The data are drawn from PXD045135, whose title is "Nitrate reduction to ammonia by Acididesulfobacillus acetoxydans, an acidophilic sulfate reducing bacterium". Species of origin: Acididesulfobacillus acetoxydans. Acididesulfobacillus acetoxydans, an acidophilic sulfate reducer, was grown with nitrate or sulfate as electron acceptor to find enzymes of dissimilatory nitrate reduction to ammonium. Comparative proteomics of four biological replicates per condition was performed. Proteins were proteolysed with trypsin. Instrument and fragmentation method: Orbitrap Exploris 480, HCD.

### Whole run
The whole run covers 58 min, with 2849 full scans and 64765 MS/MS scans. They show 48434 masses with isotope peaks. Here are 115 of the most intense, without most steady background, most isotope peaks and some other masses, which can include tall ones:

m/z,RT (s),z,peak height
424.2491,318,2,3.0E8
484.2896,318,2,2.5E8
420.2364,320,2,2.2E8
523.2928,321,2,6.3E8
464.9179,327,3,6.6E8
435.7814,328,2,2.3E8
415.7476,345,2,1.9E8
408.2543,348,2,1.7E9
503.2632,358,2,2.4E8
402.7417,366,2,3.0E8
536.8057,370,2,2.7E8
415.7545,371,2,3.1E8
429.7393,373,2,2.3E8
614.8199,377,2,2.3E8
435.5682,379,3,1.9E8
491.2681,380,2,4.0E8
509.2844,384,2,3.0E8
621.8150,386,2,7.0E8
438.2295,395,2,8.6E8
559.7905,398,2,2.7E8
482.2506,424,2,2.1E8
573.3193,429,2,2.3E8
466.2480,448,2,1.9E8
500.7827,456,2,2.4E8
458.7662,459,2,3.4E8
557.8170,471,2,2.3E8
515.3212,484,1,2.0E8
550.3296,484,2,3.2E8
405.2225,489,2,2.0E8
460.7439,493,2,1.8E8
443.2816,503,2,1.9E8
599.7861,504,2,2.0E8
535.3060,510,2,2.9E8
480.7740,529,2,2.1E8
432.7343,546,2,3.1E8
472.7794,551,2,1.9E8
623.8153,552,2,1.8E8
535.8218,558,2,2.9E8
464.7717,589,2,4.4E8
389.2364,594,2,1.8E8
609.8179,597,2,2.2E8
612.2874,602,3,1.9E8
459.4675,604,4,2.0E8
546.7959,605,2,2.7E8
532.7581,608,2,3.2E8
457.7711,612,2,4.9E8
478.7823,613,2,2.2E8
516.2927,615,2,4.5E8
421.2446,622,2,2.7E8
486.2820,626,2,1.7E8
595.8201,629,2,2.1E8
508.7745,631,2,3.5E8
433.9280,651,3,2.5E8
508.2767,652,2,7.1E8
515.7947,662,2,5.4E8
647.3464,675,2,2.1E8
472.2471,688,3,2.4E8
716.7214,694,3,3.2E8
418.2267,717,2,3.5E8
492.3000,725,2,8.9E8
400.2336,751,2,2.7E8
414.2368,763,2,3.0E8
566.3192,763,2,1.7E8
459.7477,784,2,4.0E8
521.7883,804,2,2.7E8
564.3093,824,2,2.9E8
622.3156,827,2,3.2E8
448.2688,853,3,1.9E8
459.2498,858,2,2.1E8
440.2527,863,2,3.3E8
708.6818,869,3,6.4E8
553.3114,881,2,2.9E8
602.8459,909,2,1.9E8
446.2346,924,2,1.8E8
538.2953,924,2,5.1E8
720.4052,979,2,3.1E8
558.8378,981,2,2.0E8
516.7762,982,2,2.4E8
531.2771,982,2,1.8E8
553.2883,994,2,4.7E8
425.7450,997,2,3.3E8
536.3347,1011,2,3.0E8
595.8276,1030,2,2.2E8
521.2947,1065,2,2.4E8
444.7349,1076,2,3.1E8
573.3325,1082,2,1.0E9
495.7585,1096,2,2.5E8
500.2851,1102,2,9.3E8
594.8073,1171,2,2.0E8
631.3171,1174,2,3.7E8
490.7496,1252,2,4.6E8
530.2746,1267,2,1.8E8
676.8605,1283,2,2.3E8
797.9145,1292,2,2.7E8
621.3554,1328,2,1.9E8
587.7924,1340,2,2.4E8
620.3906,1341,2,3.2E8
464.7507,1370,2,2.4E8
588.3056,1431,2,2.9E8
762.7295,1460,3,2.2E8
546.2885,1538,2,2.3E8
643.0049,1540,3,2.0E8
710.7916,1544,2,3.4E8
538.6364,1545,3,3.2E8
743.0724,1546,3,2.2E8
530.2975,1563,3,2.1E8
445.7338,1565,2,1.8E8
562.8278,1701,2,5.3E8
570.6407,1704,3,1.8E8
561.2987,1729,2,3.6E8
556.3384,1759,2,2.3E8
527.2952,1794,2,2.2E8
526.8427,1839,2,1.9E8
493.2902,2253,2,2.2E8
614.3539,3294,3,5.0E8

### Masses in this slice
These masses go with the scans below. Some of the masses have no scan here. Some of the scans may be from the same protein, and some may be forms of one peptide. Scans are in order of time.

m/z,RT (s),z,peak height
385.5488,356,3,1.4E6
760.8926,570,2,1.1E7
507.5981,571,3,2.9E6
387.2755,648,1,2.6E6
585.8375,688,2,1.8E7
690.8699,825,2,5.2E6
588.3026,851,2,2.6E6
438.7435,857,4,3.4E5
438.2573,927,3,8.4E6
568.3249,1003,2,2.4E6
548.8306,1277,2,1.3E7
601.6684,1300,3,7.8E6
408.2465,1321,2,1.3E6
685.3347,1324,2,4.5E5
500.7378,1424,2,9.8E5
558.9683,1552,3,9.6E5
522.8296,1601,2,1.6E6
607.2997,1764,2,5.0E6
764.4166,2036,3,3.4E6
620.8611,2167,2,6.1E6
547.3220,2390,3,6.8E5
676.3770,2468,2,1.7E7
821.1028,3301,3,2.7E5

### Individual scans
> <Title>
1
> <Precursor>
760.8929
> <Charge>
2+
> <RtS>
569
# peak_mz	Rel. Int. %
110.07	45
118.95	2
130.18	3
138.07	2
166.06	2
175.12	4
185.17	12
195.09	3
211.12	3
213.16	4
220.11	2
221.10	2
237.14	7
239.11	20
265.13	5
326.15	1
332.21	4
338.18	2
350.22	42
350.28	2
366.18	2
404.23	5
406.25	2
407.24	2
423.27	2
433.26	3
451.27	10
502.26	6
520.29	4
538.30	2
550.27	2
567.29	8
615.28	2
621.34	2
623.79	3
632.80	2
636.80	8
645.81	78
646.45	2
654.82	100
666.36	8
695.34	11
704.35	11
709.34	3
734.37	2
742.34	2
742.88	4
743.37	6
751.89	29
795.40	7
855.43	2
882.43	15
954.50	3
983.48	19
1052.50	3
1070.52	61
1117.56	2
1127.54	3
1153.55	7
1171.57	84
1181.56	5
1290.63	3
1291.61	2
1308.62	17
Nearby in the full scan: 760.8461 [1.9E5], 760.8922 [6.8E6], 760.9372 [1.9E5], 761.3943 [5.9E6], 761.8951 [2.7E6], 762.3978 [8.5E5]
Peak identities:
y1 +R 175.12
y4 +GTA 404.23
y5 +Y 567.29
y6 +V 666.36
y7 +E 795.40
y8 +S 882.43
y9 +T 983.48
y10 +S 1070.52
y11 +T 1171.57
y12 +H 1308.62
y12^2 654.82
y13^2 +V 704.35
b2 +IV 213.16
b3 +H 350.22
b4 +T 451.27
b5 +S 538.30
b8 +TSE 855.43
b9 +V 954.50
b10 +Y 1117.56
y5-NH3 550.27
y10-H2O 1052.50
y11-H2O 1153.55
y12-H2O 1290.63
y12-NH3 1291.61
y12-H2O^2 645.81
y13-H2O^2 695.34
b3-H2O 332.21
b4-H2O 433.26
b5-H2O 520.29
b6-H2O 621.34
a2 185.17
a4 423.27
precursor-H2O^2 751.89
HT-CO internal 211.12
HT-H2O internal 221.10
VH internal 237.14
HT internal 239.11
HTS internal 326.15
VHT internal 338.18
immonium H 110.07
ID: IVHTSTSEVYGTAR
Estimated probability: 0.99

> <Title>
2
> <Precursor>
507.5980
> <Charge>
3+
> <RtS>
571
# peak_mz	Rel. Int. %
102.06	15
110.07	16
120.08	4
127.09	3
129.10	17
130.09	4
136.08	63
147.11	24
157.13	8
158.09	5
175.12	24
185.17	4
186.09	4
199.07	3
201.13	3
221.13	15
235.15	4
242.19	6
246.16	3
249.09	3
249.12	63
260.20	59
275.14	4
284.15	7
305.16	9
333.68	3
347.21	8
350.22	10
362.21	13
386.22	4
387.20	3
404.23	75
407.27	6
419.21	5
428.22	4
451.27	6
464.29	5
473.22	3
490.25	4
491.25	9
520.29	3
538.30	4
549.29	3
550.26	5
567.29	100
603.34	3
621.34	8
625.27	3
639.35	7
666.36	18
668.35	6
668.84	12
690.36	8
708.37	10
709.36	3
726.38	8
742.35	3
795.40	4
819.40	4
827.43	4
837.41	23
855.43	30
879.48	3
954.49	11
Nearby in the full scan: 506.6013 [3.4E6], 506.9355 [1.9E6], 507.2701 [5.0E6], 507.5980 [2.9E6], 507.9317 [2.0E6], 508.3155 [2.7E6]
Same neutral mass as scan 1, at another charge and at about the same time. Recurring here: that scan's b5, b8, b9, y1, y4, y5, y6 and y7.
Peak identities:
y1 +R 175.12
y2 +A 246.16
y3 +T 347.21
y4 +G 404.23
y5 +Y 567.29
y5^2 284.15
y6 +V 666.36
y6^2 333.68
y7 +E 795.40
b3 +IVH 350.22
b4 +T 451.27
b5 +S 538.30
b6 +T 639.35
b7 +S 726.38
b8 +E 855.43
b8^2 428.22
b9 +V 954.49
y1-NH3 158.09
y4-H2O 386.22
y4-NH3 387.20
y5-NH3 550.26
y5-H2O^2 275.14
b5-H2O 520.29
b6-H2O 621.34
b7-H2O 708.37
b8-H2O 837.41
b8-H2O^2 419.21
a2 185.17
a8 827.43
immonium E 102.06
immonium H 110.07
immonium Y 136.08
ID: IVHTSTSEVYGTAR
Estimated probability: 0.99

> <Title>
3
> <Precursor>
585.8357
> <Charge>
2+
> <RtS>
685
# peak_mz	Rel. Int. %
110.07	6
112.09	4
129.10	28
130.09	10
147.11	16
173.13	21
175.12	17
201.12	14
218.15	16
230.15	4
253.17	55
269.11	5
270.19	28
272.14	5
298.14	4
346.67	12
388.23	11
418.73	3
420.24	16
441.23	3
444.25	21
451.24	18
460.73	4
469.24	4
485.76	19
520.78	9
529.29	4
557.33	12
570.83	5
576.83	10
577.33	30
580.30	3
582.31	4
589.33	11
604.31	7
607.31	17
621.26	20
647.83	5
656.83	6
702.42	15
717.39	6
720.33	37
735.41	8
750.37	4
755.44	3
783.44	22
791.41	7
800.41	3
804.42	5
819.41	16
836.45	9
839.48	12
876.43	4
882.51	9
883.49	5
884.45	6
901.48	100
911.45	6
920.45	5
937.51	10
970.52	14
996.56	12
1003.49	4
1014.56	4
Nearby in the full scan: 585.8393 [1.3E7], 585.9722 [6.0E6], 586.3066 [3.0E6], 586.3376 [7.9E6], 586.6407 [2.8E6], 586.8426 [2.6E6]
Peak identities:
y1 +R 175.12
y3 +VN 388.23
y5 +SE 604.31
y6 +L 717.39
y7 +S 804.42
y8 +P 901.48
y8^2 451.24
y9^2 +R 529.29
b2 +LR 270.19
b7 783.44
b8 +V 882.51
b9 +N 996.56
y2-NH3 272.14
y8-NH3 884.45
y9-NH3^2 520.78
b2-NH3 253.17
precursor-H2O^2 576.83
precursor-NH3^2 577.33
SL-CO internal 173.13
SL internal 201.12
immonium R-NH3 112.09
ID: LRPSLSEVNR
Estimated probability: 0.99
Probably co-isolated: AYRDDVVTTKYPEAK, charge 3, m/z 585.97; its peaks: y1 147.11, y2 218.15, y4 444.25, y5 607.31, b5 621.26, b6 720.33, y6 735.41, b7 819.41, y7 836.45, b8 920.45

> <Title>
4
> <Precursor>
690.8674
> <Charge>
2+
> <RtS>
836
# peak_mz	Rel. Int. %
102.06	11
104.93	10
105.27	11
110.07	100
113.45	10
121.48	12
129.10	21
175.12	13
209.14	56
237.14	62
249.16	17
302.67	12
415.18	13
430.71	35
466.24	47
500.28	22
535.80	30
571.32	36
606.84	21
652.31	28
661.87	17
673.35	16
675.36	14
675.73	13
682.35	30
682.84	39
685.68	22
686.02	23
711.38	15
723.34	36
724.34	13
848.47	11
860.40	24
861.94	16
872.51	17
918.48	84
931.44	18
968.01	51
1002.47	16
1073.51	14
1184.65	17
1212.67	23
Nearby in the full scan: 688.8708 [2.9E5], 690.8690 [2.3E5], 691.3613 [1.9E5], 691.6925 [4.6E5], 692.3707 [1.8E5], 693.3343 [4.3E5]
Peak identities: none
ID: unidentified
Part of the spectrum fits: HVLVRHEQAAAHAADGYAR, charge 3, m/z 691.36; its peaks: y1 175.12, b2 237.14, y4 466.24, y6 652.31, y7 723.34, y8 860.40, y9 931.44, y10 1002.47, y11 1073.51, b11 1212.67

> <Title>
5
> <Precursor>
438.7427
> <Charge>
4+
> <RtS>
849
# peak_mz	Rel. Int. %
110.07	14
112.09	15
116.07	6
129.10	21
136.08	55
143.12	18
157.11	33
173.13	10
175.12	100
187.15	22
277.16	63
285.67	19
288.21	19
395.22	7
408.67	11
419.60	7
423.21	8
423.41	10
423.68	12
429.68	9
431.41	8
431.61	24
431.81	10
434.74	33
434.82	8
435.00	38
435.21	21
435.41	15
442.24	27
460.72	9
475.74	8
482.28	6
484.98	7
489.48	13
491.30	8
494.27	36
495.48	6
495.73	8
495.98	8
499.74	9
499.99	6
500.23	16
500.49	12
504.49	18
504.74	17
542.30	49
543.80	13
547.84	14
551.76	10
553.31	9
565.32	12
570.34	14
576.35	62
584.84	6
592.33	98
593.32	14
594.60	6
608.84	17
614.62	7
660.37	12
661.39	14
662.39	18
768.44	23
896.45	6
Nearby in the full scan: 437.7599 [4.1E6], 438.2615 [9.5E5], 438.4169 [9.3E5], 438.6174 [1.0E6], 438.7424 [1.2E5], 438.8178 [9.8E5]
Peak identities:
y1 +R 175.12
y4 +GLH 482.28
y1-H2O 157.11
y5-NH3 593.32
immonium H 110.07
immonium R-NH3 112.09
ID: IKQEIGSASLDQGLHR
Estimated probability: 0.60

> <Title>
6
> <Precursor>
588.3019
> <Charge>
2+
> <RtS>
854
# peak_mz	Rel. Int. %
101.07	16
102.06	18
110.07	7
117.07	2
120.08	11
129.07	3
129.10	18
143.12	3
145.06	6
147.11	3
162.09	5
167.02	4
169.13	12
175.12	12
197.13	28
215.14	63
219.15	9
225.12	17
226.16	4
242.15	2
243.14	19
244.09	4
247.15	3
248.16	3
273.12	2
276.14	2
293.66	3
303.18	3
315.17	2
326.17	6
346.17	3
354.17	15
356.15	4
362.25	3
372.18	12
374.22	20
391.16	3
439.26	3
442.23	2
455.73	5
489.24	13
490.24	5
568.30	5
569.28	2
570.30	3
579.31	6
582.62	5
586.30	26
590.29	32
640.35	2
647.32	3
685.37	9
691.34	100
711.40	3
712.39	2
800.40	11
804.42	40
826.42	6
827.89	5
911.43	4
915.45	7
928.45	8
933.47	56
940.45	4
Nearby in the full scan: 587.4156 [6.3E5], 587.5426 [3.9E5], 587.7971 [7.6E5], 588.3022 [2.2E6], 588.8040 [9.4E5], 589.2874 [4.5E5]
Peak identities:
y1 +R 175.12
y2 +Q 303.18
y3 +A 374.22
y4 +D 489.24
y5 +T 590.29
y6 +T 691.34
y6^2 346.17
y7 +I 804.42
y8 +E 933.47
b2 +EI 243.14
b3 +E 372.18
y8-H2O 915.45
b2-H2O 225.12
b3-H2O 354.17
b5-H2O 568.30
a1 102.06
a2 215.14
immonium Q 101.07
ID: EIEITTDAQR
Estimated probability: 0.99
Probably co-isolated: SGQPVPKPEEPM[+15.9949]DLDATQVHR, charge 4, m/z 587.54; its peaks: b2 145.06, b3 273.12, y5 640.35, y6 711.40, y7 826.42

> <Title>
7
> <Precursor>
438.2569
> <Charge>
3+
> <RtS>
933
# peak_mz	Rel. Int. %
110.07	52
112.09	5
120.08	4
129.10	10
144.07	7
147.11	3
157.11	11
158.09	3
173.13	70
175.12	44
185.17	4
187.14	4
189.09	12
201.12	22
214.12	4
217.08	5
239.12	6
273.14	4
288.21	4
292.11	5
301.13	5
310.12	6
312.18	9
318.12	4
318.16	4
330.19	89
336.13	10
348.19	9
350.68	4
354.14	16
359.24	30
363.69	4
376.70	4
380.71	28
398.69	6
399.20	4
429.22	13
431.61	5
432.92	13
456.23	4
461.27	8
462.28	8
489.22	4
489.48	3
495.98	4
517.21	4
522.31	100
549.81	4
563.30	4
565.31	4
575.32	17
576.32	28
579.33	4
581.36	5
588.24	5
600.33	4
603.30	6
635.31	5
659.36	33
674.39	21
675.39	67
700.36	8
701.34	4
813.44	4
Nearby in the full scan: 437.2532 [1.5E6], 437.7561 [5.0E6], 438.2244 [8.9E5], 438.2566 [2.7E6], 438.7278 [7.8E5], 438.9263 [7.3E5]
Peak identities:
y1 +R 175.12
y4 +EMK 563.30
y5 +H 700.36
y5^2 350.68
y6 +L 813.44
y9^2 +ATL 549.81
y10^2 +T 600.33
y1-H2O 157.11
y1-NH3 158.09
a2 187.14
immonium H 110.07
immonium R-NH3 112.09
ID: LTATLLHEMKR
Estimated probability: 0.90

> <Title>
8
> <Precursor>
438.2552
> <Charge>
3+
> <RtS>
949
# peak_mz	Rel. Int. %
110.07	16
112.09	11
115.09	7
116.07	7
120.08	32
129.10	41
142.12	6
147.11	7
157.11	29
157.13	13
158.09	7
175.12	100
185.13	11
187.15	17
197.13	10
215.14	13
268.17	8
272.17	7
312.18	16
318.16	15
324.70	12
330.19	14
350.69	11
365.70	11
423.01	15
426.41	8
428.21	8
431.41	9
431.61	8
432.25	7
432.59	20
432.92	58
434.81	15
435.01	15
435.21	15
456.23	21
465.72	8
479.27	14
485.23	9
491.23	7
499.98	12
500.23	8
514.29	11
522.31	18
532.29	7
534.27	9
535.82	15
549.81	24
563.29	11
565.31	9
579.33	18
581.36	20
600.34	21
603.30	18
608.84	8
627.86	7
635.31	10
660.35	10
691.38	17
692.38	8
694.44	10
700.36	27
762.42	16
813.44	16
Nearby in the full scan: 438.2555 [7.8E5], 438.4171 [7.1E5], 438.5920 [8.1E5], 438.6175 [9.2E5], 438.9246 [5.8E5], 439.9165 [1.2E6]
Same precursor as scan 7 and at about the same time. The peaks in common include that scan's y1, y4, y5, y5^2, y6, y9^2 and y10^2.
Peak identities:
y1 +R 175.12
y4 +EMK 563.29
y5 +H 700.36
y5^2 350.69
y6 +L 813.44
y8^2 +TL 514.29
y9^2 +A 549.81
y10^2 +T 600.34
b2 +LT 215.14
y1-H2O 157.11
y1-NH3 158.09
b2-H2O 197.13
b3-H2O 268.17
a2 187.15
precursor-H2O^3 432.25
immonium H 110.07
immonium R-NH3 112.09
ID: LTATLLHEMKR
Estimated probability: 0.99

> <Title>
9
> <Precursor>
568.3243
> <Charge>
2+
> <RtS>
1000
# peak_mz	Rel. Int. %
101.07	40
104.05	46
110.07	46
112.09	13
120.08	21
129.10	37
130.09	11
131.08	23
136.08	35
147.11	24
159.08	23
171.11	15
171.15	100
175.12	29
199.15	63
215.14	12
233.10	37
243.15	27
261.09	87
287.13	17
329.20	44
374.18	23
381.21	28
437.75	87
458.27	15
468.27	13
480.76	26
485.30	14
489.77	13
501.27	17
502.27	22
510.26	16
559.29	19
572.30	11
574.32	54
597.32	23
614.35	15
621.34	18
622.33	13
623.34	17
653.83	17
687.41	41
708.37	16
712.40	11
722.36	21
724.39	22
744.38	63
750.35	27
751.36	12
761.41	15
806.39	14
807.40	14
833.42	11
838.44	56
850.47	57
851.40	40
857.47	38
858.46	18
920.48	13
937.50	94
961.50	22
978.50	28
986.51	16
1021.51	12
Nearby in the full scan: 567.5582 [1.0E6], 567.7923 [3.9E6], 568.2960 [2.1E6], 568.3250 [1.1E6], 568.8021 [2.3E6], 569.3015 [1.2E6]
Peak identities:
y1 +K 147.11
y3 +YA 381.21
y4 +E 510.26
y5 +I 623.34
y6 +T 724.39
y7 +N 838.44
y8 +V 937.50
b2 +VV 199.15
y1-H2O 129.10
y1-NH3 130.09
y8-NH3 920.48
a2 171.15
immonium Y 136.08
ID: VVVNTIEYAK
Estimated probability: 0.99
Probably co-isolated: SAQYLGEQLK, charge 2, m/z 568.80; its peaks: b2 159.08, b3 287.13, y5 574.32, y6 687.41, y7 850.47

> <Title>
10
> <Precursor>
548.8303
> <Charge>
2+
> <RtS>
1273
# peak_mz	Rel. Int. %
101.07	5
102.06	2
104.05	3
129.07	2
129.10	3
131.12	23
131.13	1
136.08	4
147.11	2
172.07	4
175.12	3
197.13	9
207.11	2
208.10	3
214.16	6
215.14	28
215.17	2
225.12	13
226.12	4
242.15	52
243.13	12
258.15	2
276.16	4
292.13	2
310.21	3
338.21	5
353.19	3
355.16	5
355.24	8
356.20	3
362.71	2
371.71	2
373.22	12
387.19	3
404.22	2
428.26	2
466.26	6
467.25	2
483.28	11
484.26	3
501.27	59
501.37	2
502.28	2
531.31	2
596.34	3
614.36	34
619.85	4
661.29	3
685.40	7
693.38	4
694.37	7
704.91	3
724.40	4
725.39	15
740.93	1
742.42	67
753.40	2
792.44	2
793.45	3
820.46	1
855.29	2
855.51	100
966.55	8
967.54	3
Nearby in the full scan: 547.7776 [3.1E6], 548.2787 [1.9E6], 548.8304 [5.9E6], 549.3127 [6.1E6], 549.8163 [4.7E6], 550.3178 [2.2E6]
Peak identities:
y1 +R 175.12
y3 +PT 373.22
y4 +Q 501.27
y5 +L 614.36
y6 +A 685.40
y7 +G 742.42
y7^2 371.71
y8 +L 855.51
y8^2 428.26
b2 +LQ 242.15
b3 +L 355.24
y3-NH3 356.20
y5-H2O 596.34
y7-H2O 724.40
y7-NH3 725.39
y7-H2O^2 362.71
y9-NH3 966.55
y9-H2O^2 483.28
b2-NH3 225.12
b3-NH3 338.21
b5-NH3 466.26
a2 214.16
GA internal 129.07
QP internal 226.12
immonium Q 101.07
ID: LQLGALQPTR
Estimated probability: 0.99

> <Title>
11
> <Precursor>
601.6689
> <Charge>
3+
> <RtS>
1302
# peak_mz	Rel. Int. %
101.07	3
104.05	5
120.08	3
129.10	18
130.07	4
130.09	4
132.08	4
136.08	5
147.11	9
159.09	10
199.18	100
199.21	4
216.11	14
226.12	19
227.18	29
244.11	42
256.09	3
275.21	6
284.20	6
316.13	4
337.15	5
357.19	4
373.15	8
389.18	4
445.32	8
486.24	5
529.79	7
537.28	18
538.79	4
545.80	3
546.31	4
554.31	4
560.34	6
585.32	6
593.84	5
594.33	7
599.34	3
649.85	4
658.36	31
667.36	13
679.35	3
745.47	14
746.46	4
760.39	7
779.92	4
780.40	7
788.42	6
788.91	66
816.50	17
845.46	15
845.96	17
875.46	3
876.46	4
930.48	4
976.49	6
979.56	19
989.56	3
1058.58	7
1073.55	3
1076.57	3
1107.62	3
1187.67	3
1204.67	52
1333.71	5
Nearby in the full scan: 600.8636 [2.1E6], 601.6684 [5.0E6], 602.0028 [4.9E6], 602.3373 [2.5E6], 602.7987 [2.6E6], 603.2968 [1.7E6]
Peak identities:
y1 +K 147.11
y2 +K 275.21
y4 +GL 445.32
y5 +D 560.34
y8 +AGK 816.50
y9 +Y 979.56
y10 +Q 1107.62
y10^2 554.31
y11 +P 1204.67
y12 +E 1333.71
y12^2 667.36
y14^2 +GW 788.91
y15^2 +L 845.46
b2 +LL 227.18
b3 +G 284.20
y1-H2O 129.10
y1-NH3 130.09
y10-NH3^2 545.80
y11-H2O^2 593.84
y11-NH3^2 594.33
y12-H2O^2 658.36
y14-H2O^2 779.92
y14-NH3^2 780.40
a2 199.18
GW-CO internal 216.11
PQ internal 226.12
GW internal 244.11
WE internal 316.13
LGW internal 357.19
GWE internal 373.15
PQY internal 389.18
LGWE internal 486.24
immonium Q 101.07
immonium Y 136.08
immonium W 159.09
y15^2 iso1 845.96
ID: LLGWEPQYAGKDGLKK
Estimated probability: 0.99

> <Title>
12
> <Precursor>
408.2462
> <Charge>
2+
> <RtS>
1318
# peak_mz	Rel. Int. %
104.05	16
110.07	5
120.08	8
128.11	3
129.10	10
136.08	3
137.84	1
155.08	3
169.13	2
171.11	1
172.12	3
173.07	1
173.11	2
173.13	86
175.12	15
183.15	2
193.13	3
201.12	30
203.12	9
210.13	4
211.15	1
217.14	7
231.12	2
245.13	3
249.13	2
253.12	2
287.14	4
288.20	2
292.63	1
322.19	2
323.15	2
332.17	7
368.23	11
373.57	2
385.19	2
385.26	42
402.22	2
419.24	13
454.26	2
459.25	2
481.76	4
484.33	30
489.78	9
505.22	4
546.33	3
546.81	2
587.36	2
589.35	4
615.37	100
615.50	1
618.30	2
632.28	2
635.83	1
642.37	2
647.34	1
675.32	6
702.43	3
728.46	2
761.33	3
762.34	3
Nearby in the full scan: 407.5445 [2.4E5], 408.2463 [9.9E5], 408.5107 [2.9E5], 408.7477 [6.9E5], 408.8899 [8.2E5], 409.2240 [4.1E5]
Peak identities:
y1 +R 175.12
y2 +L 288.20
y3 +P 385.26
y4 +V 484.33
y5 +M 615.37
y6 +L 728.46
b2 +SL 201.12
b3 +M 332.17
y3-NH3 368.23
a2 173.13
PL-CO internal 183.15
MV-CO internal 203.12
PL internal 211.15
LM-CO internal 217.14
MV internal 231.12
LM internal 245.13
immonium M 104.05
ID: SLMVPLR
Estimated probability: 0.99

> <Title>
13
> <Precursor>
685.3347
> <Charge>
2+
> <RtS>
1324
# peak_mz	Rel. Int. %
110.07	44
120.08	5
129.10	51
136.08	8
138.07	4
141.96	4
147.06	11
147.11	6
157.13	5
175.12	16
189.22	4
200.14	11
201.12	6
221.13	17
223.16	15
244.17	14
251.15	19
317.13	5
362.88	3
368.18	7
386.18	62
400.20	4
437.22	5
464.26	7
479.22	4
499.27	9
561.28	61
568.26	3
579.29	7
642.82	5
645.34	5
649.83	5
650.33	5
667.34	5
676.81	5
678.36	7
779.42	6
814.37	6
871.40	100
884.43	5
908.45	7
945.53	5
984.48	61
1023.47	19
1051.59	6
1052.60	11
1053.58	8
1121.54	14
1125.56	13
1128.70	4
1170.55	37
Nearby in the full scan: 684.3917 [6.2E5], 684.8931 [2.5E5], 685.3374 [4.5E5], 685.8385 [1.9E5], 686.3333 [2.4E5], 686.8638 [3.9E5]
Peak identities:
y1 +R 175.12
y7 871.40
y8 +L 984.48
y9 +H 1121.54
y9^2 561.28
b3 +TFH 386.18
b4 +L 499.27
b3-H2O 368.18
a2 221.13
HL-CO internal 223.16
HL internal 251.15
HLGE internal 437.22
immonium H 110.07
immonium F 120.08
immonium Y 136.08
ID: TFHLGEPYSYR
Estimated probability: 0.99
Probably co-isolated: AKFDETVDAAFR, charge 2, m/z 685.34; its peaks: b2 200.14, y4 464.26, y6 678.36, y8 908.45, y10 1170.55

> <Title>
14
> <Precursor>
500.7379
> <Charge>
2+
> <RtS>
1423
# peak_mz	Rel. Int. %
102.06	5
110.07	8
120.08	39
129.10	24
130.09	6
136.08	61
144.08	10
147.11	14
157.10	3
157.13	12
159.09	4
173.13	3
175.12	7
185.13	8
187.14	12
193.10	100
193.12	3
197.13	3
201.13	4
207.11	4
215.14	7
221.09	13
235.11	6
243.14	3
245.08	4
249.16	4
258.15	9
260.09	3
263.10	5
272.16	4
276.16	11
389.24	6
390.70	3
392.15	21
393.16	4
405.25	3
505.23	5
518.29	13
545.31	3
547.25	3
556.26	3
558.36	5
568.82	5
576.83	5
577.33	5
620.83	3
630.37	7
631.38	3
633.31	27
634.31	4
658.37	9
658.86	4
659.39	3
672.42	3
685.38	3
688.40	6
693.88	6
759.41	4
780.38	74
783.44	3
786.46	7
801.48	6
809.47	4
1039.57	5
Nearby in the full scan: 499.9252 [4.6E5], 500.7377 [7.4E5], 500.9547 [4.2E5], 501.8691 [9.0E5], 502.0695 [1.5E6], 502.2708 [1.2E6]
Peak identities:
y1 +K 147.11
y2 +E 276.16
y3 +I 389.24
y4 +E 518.29
y5 +D 633.31
y6 +F 780.38
y6^2 390.70
b2 +GY 221.09
y1-H2O 129.10
y1-NH3 130.09
y2-H2O 258.15
a2 193.10
EI-CO internal 215.14
FD-CO internal 235.11
EI internal 243.14
DE internal 245.08
FD internal 263.10
FDE internal 392.15
FDEI internal 505.23
immonium E 102.06
immonium F 120.08
immonium Y 136.08
ID: GYFDEIEK
Estimated probability: 0.99

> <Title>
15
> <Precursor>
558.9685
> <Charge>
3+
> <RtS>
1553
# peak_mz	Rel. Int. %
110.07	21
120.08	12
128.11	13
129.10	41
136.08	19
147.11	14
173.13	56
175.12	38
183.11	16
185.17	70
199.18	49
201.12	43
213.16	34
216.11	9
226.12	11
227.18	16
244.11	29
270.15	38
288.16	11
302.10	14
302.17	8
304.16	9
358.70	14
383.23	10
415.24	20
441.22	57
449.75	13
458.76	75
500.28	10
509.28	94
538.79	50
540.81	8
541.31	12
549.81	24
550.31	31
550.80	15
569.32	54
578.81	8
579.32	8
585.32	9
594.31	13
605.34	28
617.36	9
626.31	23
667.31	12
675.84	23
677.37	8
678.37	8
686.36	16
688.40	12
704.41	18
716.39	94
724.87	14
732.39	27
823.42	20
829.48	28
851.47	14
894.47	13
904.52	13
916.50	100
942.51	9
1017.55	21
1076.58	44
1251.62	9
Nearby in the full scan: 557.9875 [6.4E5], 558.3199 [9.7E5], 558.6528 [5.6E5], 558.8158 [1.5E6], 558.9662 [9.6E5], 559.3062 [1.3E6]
Relative to scan 11, this peptide measures about 128.10 Da lighter. The peaks in common include that scan's b2 and y1. Shifted by that mass, divided by the ion's charge: that scan's y8 to 688.40 (y7 here), y9 to 851.47 (y8 here), y11 to 1076.58 (y10 here), y14^2 to 724.87 (y13^2 here).
Peak identities:
y1 +K 147.11
y6 617.36
y7 +A 688.40
y8 +Y 851.47
y10 +PQ 1076.58
y10^2 538.79
y13^2 +GWE 724.87
b2 +LL 227.18
y1-H2O 129.10
y11-H2O^2 594.31
b6-H2O 678.37
a2 199.18
immonium Y 136.08
ID: LLGWEPQYAGKDGLK
Estimated probability: 0.90

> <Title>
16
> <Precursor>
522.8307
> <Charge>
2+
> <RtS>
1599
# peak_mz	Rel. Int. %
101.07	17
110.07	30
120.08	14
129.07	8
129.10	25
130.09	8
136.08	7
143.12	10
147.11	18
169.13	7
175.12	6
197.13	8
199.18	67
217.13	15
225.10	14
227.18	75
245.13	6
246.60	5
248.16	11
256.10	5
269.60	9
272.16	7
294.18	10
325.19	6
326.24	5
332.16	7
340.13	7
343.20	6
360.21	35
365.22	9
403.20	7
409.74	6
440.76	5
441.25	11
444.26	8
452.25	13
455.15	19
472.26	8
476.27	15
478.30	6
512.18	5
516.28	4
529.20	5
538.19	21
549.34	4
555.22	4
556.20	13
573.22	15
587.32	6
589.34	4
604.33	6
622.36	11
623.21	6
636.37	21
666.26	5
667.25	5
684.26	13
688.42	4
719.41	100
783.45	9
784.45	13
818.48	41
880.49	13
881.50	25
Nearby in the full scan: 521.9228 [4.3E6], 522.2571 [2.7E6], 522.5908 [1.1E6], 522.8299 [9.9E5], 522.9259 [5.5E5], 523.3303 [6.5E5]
Peak identities:
y1 +K 147.11
y2 +T 248.16
y4 +GF 452.25
y6 +VA 622.36
y7 +P 719.41
y7^2 360.21
y8 +V 818.48
y8^2 409.74
b2 +II 227.18
b3 +V 326.24
y1-H2O 129.10
y1-NH3 130.09
a2 199.18
AG-CO internal 101.07
AG internal 129.07
VP-CO internal 169.13
VP internal 197.13
PVAG internal 325.19
PVAGF internal 472.26
immonium F 120.08
ID: IIVPVAGFTK
Estimated probability: 0.99
Probably co-isolated: HSDDTQPFSALAFK, charge 3, m/z 521.92; its peaks: b2 225.10, y2 294.18, b3 340.13, y3 365.22, b4 455.15, y4 478.30, y5 549.34, b5 556.20, y6 636.37, b6 684.26, y7 783.45, y8 880.49

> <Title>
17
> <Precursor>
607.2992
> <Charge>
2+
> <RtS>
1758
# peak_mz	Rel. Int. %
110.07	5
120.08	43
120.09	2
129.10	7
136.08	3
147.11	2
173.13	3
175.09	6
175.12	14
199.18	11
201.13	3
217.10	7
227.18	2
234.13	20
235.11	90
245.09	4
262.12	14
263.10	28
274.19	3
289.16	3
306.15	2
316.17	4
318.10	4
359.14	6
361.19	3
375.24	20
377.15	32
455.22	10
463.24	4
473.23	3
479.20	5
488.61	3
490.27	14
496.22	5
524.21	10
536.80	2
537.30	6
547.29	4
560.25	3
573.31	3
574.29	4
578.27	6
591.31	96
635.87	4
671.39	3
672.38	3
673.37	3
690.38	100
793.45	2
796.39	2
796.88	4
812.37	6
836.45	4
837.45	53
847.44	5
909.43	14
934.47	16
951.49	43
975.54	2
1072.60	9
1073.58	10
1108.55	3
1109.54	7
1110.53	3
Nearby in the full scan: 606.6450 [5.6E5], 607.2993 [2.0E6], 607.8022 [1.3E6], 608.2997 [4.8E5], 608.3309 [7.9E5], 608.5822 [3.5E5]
Peak identities:
y1 +R 175.12
y2 +V 274.19
y3 +T 375.24
y4 +D 490.27
y5 +T 591.31
y6 +V 690.38
y7 +F 837.45
y8 +N 951.49
b2 +DF 263.10
b3 +N 377.15
b4 +F 524.21
y4-NH3 473.23
y5-H2O 573.31
y5-NH3 574.29
y8-NH3 934.47
b2-H2O 245.09
b3-H2O 359.14
a2 235.11
a4 496.22
VT-CO internal 173.13
VT internal 201.13
FN-CO internal 234.13
FN internal 262.12
NFV internal 361.19
immonium F 120.08
ID: DFNFVTDTVR
Estimated probability: 0.99

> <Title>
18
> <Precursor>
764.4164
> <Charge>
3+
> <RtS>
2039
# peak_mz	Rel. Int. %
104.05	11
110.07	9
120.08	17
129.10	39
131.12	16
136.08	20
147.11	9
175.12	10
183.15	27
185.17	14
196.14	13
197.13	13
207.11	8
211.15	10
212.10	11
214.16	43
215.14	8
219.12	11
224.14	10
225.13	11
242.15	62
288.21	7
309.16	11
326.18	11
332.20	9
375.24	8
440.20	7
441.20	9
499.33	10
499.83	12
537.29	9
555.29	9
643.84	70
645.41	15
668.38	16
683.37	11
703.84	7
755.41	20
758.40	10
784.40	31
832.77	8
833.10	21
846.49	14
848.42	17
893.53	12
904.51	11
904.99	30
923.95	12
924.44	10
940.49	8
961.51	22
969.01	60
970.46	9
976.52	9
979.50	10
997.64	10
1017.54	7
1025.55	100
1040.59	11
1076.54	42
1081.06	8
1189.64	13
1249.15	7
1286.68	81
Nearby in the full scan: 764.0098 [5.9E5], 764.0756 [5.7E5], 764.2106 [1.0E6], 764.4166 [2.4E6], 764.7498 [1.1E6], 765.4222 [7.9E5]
Against scan 10, this peptide measures about 1194.58 Da heavier. Recurring here: scan 10's b2 and y1. Shifted by that mass, divided by the ion's charge: scan 10's y7^2 to 969.01 (y17^2 here), y8^2 to 1025.55 (y18^2 here).
Peak identities:
y1 +R 175.12
y3 +TV 375.24
y13^2 784.40
y14^2 +Q 848.42
y16^2 +AL 940.49
y17^2 +G 969.01
y18^2 +L 1025.55
b2 +LQ 242.15
y19-NH3^2 1081.06
b2-H2O 224.14
b2-NH3 225.13
a2 214.16
immonium F 120.08
ID: LQLGALQPTRDFNFVTDTVR
Estimated probability: 0.90

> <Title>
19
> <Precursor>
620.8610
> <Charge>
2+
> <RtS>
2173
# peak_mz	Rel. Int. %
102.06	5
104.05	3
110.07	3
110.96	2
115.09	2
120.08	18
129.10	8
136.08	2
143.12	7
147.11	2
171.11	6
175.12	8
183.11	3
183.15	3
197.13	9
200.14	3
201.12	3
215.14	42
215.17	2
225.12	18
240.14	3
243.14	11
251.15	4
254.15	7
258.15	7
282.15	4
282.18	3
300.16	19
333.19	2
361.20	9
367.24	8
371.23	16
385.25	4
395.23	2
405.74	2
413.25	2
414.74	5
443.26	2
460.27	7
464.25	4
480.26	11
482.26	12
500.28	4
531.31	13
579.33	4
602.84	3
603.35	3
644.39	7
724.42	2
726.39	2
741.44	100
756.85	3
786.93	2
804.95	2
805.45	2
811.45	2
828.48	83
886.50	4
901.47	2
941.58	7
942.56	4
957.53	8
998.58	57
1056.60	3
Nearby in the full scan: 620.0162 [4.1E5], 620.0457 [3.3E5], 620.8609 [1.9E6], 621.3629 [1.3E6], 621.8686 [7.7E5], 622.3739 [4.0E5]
Peak identities:
y1 +R 175.12
y2 +W 361.20
y3 +V 460.27
y4 +A 531.31
y5 +L 644.39
y6 +P 741.44
y6^2 371.23
y7 +S 828.48
y7^2 414.74
y9 +GL 998.58
b2 +EL 243.14
b3 +G 300.16
b4 +L 413.25
b5 +S 500.28
y6-NH3 724.42
y7-NH3 811.45
y7-H2O^2 405.74
b2-H2O 225.12
b3-H2O 282.15
b4-H2O 395.23
b5-H2O 482.26
a1 102.06
a2 215.14
a4 385.25
LG-CO internal 143.12
LG internal 171.11
LS-H2O internal 183.11
LS internal 201.12
GLS-H2O internal 240.14
GLS internal 258.15
PLA internal 282.18
ID: ELGLSPLAVWR
Estimated probability: 0.99

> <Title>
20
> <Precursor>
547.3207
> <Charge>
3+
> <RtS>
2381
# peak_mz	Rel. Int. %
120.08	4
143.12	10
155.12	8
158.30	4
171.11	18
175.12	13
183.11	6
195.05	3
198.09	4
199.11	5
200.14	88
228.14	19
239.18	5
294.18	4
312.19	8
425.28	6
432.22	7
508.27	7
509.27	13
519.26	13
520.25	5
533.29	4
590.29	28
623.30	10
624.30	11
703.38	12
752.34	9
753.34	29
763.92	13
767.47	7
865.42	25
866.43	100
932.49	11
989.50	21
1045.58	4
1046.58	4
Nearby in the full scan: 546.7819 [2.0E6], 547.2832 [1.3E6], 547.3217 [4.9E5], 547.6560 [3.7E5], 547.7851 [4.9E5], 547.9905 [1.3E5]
Peak identities:
y1 +R 175.12
y4 +GAE 432.22
y5 +S 519.26
y6 +A 590.29
y7 +I 703.38
y9 +TQ 932.49
y10 +I 1045.58
b2 +AV 171.11
a2 143.12
IPT-H2O internal 294.18
IPT internal 312.19
IPTI internal 425.28
y10 iso1 1046.58
ID: AVIPTIITQIASGAER
Estimated probability: 0.99
Probably co-isolated: NILEDFWR, charge 2, m/z 546.78; its peaks: b2 228.14, y3 508.27, y4 623.30, y5 752.34, y6 865.42

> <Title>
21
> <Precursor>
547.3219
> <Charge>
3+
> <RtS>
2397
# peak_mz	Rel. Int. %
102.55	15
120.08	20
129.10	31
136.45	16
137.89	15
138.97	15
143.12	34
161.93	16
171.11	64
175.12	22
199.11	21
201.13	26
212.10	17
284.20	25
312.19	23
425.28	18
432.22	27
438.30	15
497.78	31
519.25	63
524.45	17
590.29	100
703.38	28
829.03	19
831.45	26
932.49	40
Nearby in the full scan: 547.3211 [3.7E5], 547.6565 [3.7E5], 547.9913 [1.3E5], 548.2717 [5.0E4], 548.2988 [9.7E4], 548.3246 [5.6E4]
The same precursor as scan 20 and at about the same time. Recurring here: scan 20's b2, y1, y4, y5, y6, y7 and y9.
Peak identities:
y1 +R 175.12
y4 +GAE 432.22
y5 +S 519.25
y6 +A 590.29
y7 +I 703.38
y9 +TQ 932.49
b2 +AV 171.11
b3 +I 284.20
a2 143.12
PT internal 199.11
IPT internal 312.19
IPTI internal 425.28
ID: AVIPTIITQIASGAER
Estimated probability: 0.99

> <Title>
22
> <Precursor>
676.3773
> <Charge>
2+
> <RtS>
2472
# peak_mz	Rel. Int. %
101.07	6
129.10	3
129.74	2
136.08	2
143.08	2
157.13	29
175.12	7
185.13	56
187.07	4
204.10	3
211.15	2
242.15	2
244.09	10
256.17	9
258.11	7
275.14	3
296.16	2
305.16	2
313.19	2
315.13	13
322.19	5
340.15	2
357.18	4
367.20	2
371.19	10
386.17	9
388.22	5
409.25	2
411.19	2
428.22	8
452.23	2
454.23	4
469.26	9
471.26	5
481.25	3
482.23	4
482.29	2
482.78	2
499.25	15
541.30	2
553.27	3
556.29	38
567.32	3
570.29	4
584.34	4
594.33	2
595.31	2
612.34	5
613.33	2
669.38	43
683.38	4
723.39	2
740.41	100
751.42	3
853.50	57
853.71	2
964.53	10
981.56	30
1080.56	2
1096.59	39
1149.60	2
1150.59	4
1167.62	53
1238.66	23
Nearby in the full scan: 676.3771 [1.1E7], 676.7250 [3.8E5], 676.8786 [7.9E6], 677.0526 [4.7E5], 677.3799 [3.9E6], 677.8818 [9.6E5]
Peak identities:
y1 +R 175.12
y2 +F 322.19
y3 +F 469.26
y4 +S 556.29
y5 +L 669.38
y6 +A 740.41
y7 +L 853.50
y8 +Q 981.56
y9 +D 1096.59
y10 +A 1167.62
y11 +A 1238.66
b2 +IA 185.13
b3 +A 256.17
b4 +D 371.19
b5 +Q 499.25
b6 +L 612.34
b7 +A 683.38
y2-NH3 305.16
y3-NH3 452.23
y6-NH3 723.39
y8-NH3 964.53
y10-NH3 1150.59
b5-H2O 481.25
b5-NH3 482.23
b6-H2O 594.33
b6-NH3 595.31
a2 157.13
a5 471.26
AA internal 143.08
AD internal 187.07
QL internal 242.15
DQ internal 244.09
AAD internal 258.11
QLA internal 313.19
ADQ internal 315.13
DQL internal 357.18
AADQ internal 386.17
ADQL internal 428.22
immonium Q 101.07
ID: IAADQLALSFFR
Estimated probability: 0.99

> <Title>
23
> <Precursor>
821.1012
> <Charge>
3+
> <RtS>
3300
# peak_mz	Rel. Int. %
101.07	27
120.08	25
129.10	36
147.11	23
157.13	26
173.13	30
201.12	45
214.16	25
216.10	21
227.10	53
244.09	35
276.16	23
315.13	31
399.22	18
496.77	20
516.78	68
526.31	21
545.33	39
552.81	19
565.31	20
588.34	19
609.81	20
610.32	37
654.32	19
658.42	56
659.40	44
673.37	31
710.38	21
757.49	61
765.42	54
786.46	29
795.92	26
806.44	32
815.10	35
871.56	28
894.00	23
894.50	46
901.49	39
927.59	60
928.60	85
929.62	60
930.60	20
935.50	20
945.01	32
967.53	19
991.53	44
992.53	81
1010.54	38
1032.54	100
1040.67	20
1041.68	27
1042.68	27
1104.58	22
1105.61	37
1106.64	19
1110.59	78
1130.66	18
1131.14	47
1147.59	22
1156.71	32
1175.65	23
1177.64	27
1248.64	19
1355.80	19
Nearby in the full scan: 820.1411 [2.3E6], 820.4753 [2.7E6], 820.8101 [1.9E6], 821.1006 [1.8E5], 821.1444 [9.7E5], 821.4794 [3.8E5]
Peak identities:
y1 +K 147.11
y2 +E 276.16
y5 +QAI 588.34
y7 +FA 806.44
y8 +E 935.50
y9 +P 1032.54
y9^2 516.78
b5 526.31
y1-H2O 129.10
a2 157.13
immonium Q 101.07
immonium F 120.08
ID: ALPPFLAFLDQTDPEFAQAIEK
Estimated probability: 0.90

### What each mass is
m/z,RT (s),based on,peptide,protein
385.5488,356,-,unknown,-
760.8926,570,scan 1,IVHTSTSEVYGTAR,"NAD dependent epimerase/dehydratase, LLPSF_EDH_00030 family (A0A8S0Y0I8)"
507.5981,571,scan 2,IVHTSTSEVYGTAR,"NAD dependent epimerase/dehydratase, LLPSF_EDH_00030 family (A0A8S0Y0I8)"
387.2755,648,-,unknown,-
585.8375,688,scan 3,LRPSLSEVNR,"NAD dependent epimerase/dehydratase, LLPSF_EDH_00030 family (A0A8S0Y0I8)"
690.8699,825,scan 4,unknown,-
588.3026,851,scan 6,EIEITTDAQR,"NAD dependent epimerase/dehydratase, LLPSF_EDH_00030 family (A0A8S0Y0I8)"
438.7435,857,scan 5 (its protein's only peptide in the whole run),IKQEIGSASLDQGLHR (uncertain),"DUF445 domain-containing protein (A0A8S0WEV0), if the peptide is right (rests on one peptide)"
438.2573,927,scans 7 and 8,LTATLLHEMKR,Acetyl-CoA acetyltransferase (A0A8S0WG65)
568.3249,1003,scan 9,VVVNTIEYAK,Amino acid transporter (A0A8S0XZ45)
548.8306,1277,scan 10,LQLGALQPTR,"NAD dependent epimerase/dehydratase, LLPSF_EDH_00030 family (A0A8S0Y0I8)"
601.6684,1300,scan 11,LLGWEPQYAGKDGLKK,"NAD dependent epimerase/dehydratase, LLPSF_EDH_00030 family (A0A8S0Y0I8)"
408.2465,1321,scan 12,SLMVPLR,Amino acid transporter (A0A8S0XZ45)
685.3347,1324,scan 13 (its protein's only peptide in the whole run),TFHLGEPYSYR,Uncharacterized protein (A0A8S0XZD0) (rests on one peptide)
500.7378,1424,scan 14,GYFDEIEK,Amino acid transporter (A0A8S0XZ45)
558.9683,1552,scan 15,LLGWEPQYAGKDGLK,"NAD dependent epimerase/dehydratase, LLPSF_EDH_00030 family (A0A8S0Y0I8)"
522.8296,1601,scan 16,IIVPVAGFTK,Amino acid transporter (A0A8S0XZ45)
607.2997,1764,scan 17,DFNFVTDTVR,"NAD dependent epimerase/dehydratase, LLPSF_EDH_00030 family (A0A8S0Y0I8)"
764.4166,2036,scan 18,LQLGALQPTRDFNFVTDTVR,"NAD dependent epimerase/dehydratase, LLPSF_EDH_00030 family (A0A8S0Y0I8)"
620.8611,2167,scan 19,ELGLSPLAVWR,Acetyl-CoA acetyltransferase (A0A8S0WG65)
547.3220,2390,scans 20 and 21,AVIPTIITQIASGAER,"NAD dependent epimerase/dehydratase, LLPSF_EDH_00030 family (A0A8S0Y0I8)"
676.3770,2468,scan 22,IAADQLALSFFR,"NAD dependent epimerase/dehydratase, LLPSF_EDH_00030 family (A0A8S0Y0I8)"
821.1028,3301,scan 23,ALPPFLAFLDQTDPEFAQAIEK,Carboxymuconolactone decarboxylase (A0A8S0XAP5)

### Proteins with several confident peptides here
- Scans 1, 2, 3, 6, 10, 11, 15, 17, 18, 20, 21 and 22: 10 peptides of NAD dependent epimerase/dehydratase, LLPSF_EDH_00030 family (DEACI_2051, A0A8S0Y0I8). These scans cover residues 170-183, 204-215, 238-273, 313-332 and 343-358 of its 383 residues.
- Scans 7, 8 and 19: 2 peptides of Acetyl-CoA acetyltransferase (DEACI_1577, A0A8S0WG65). These scans cover residues 259-269 and 350-360 of its 386 residues.
- Scans 9, 12, 14 and 16: 4 peptides of Amino acid transporter (DEACI_2874, A0A8S0XZ45). These scans cover residues 480-499 and 542-556 of its 630 residues.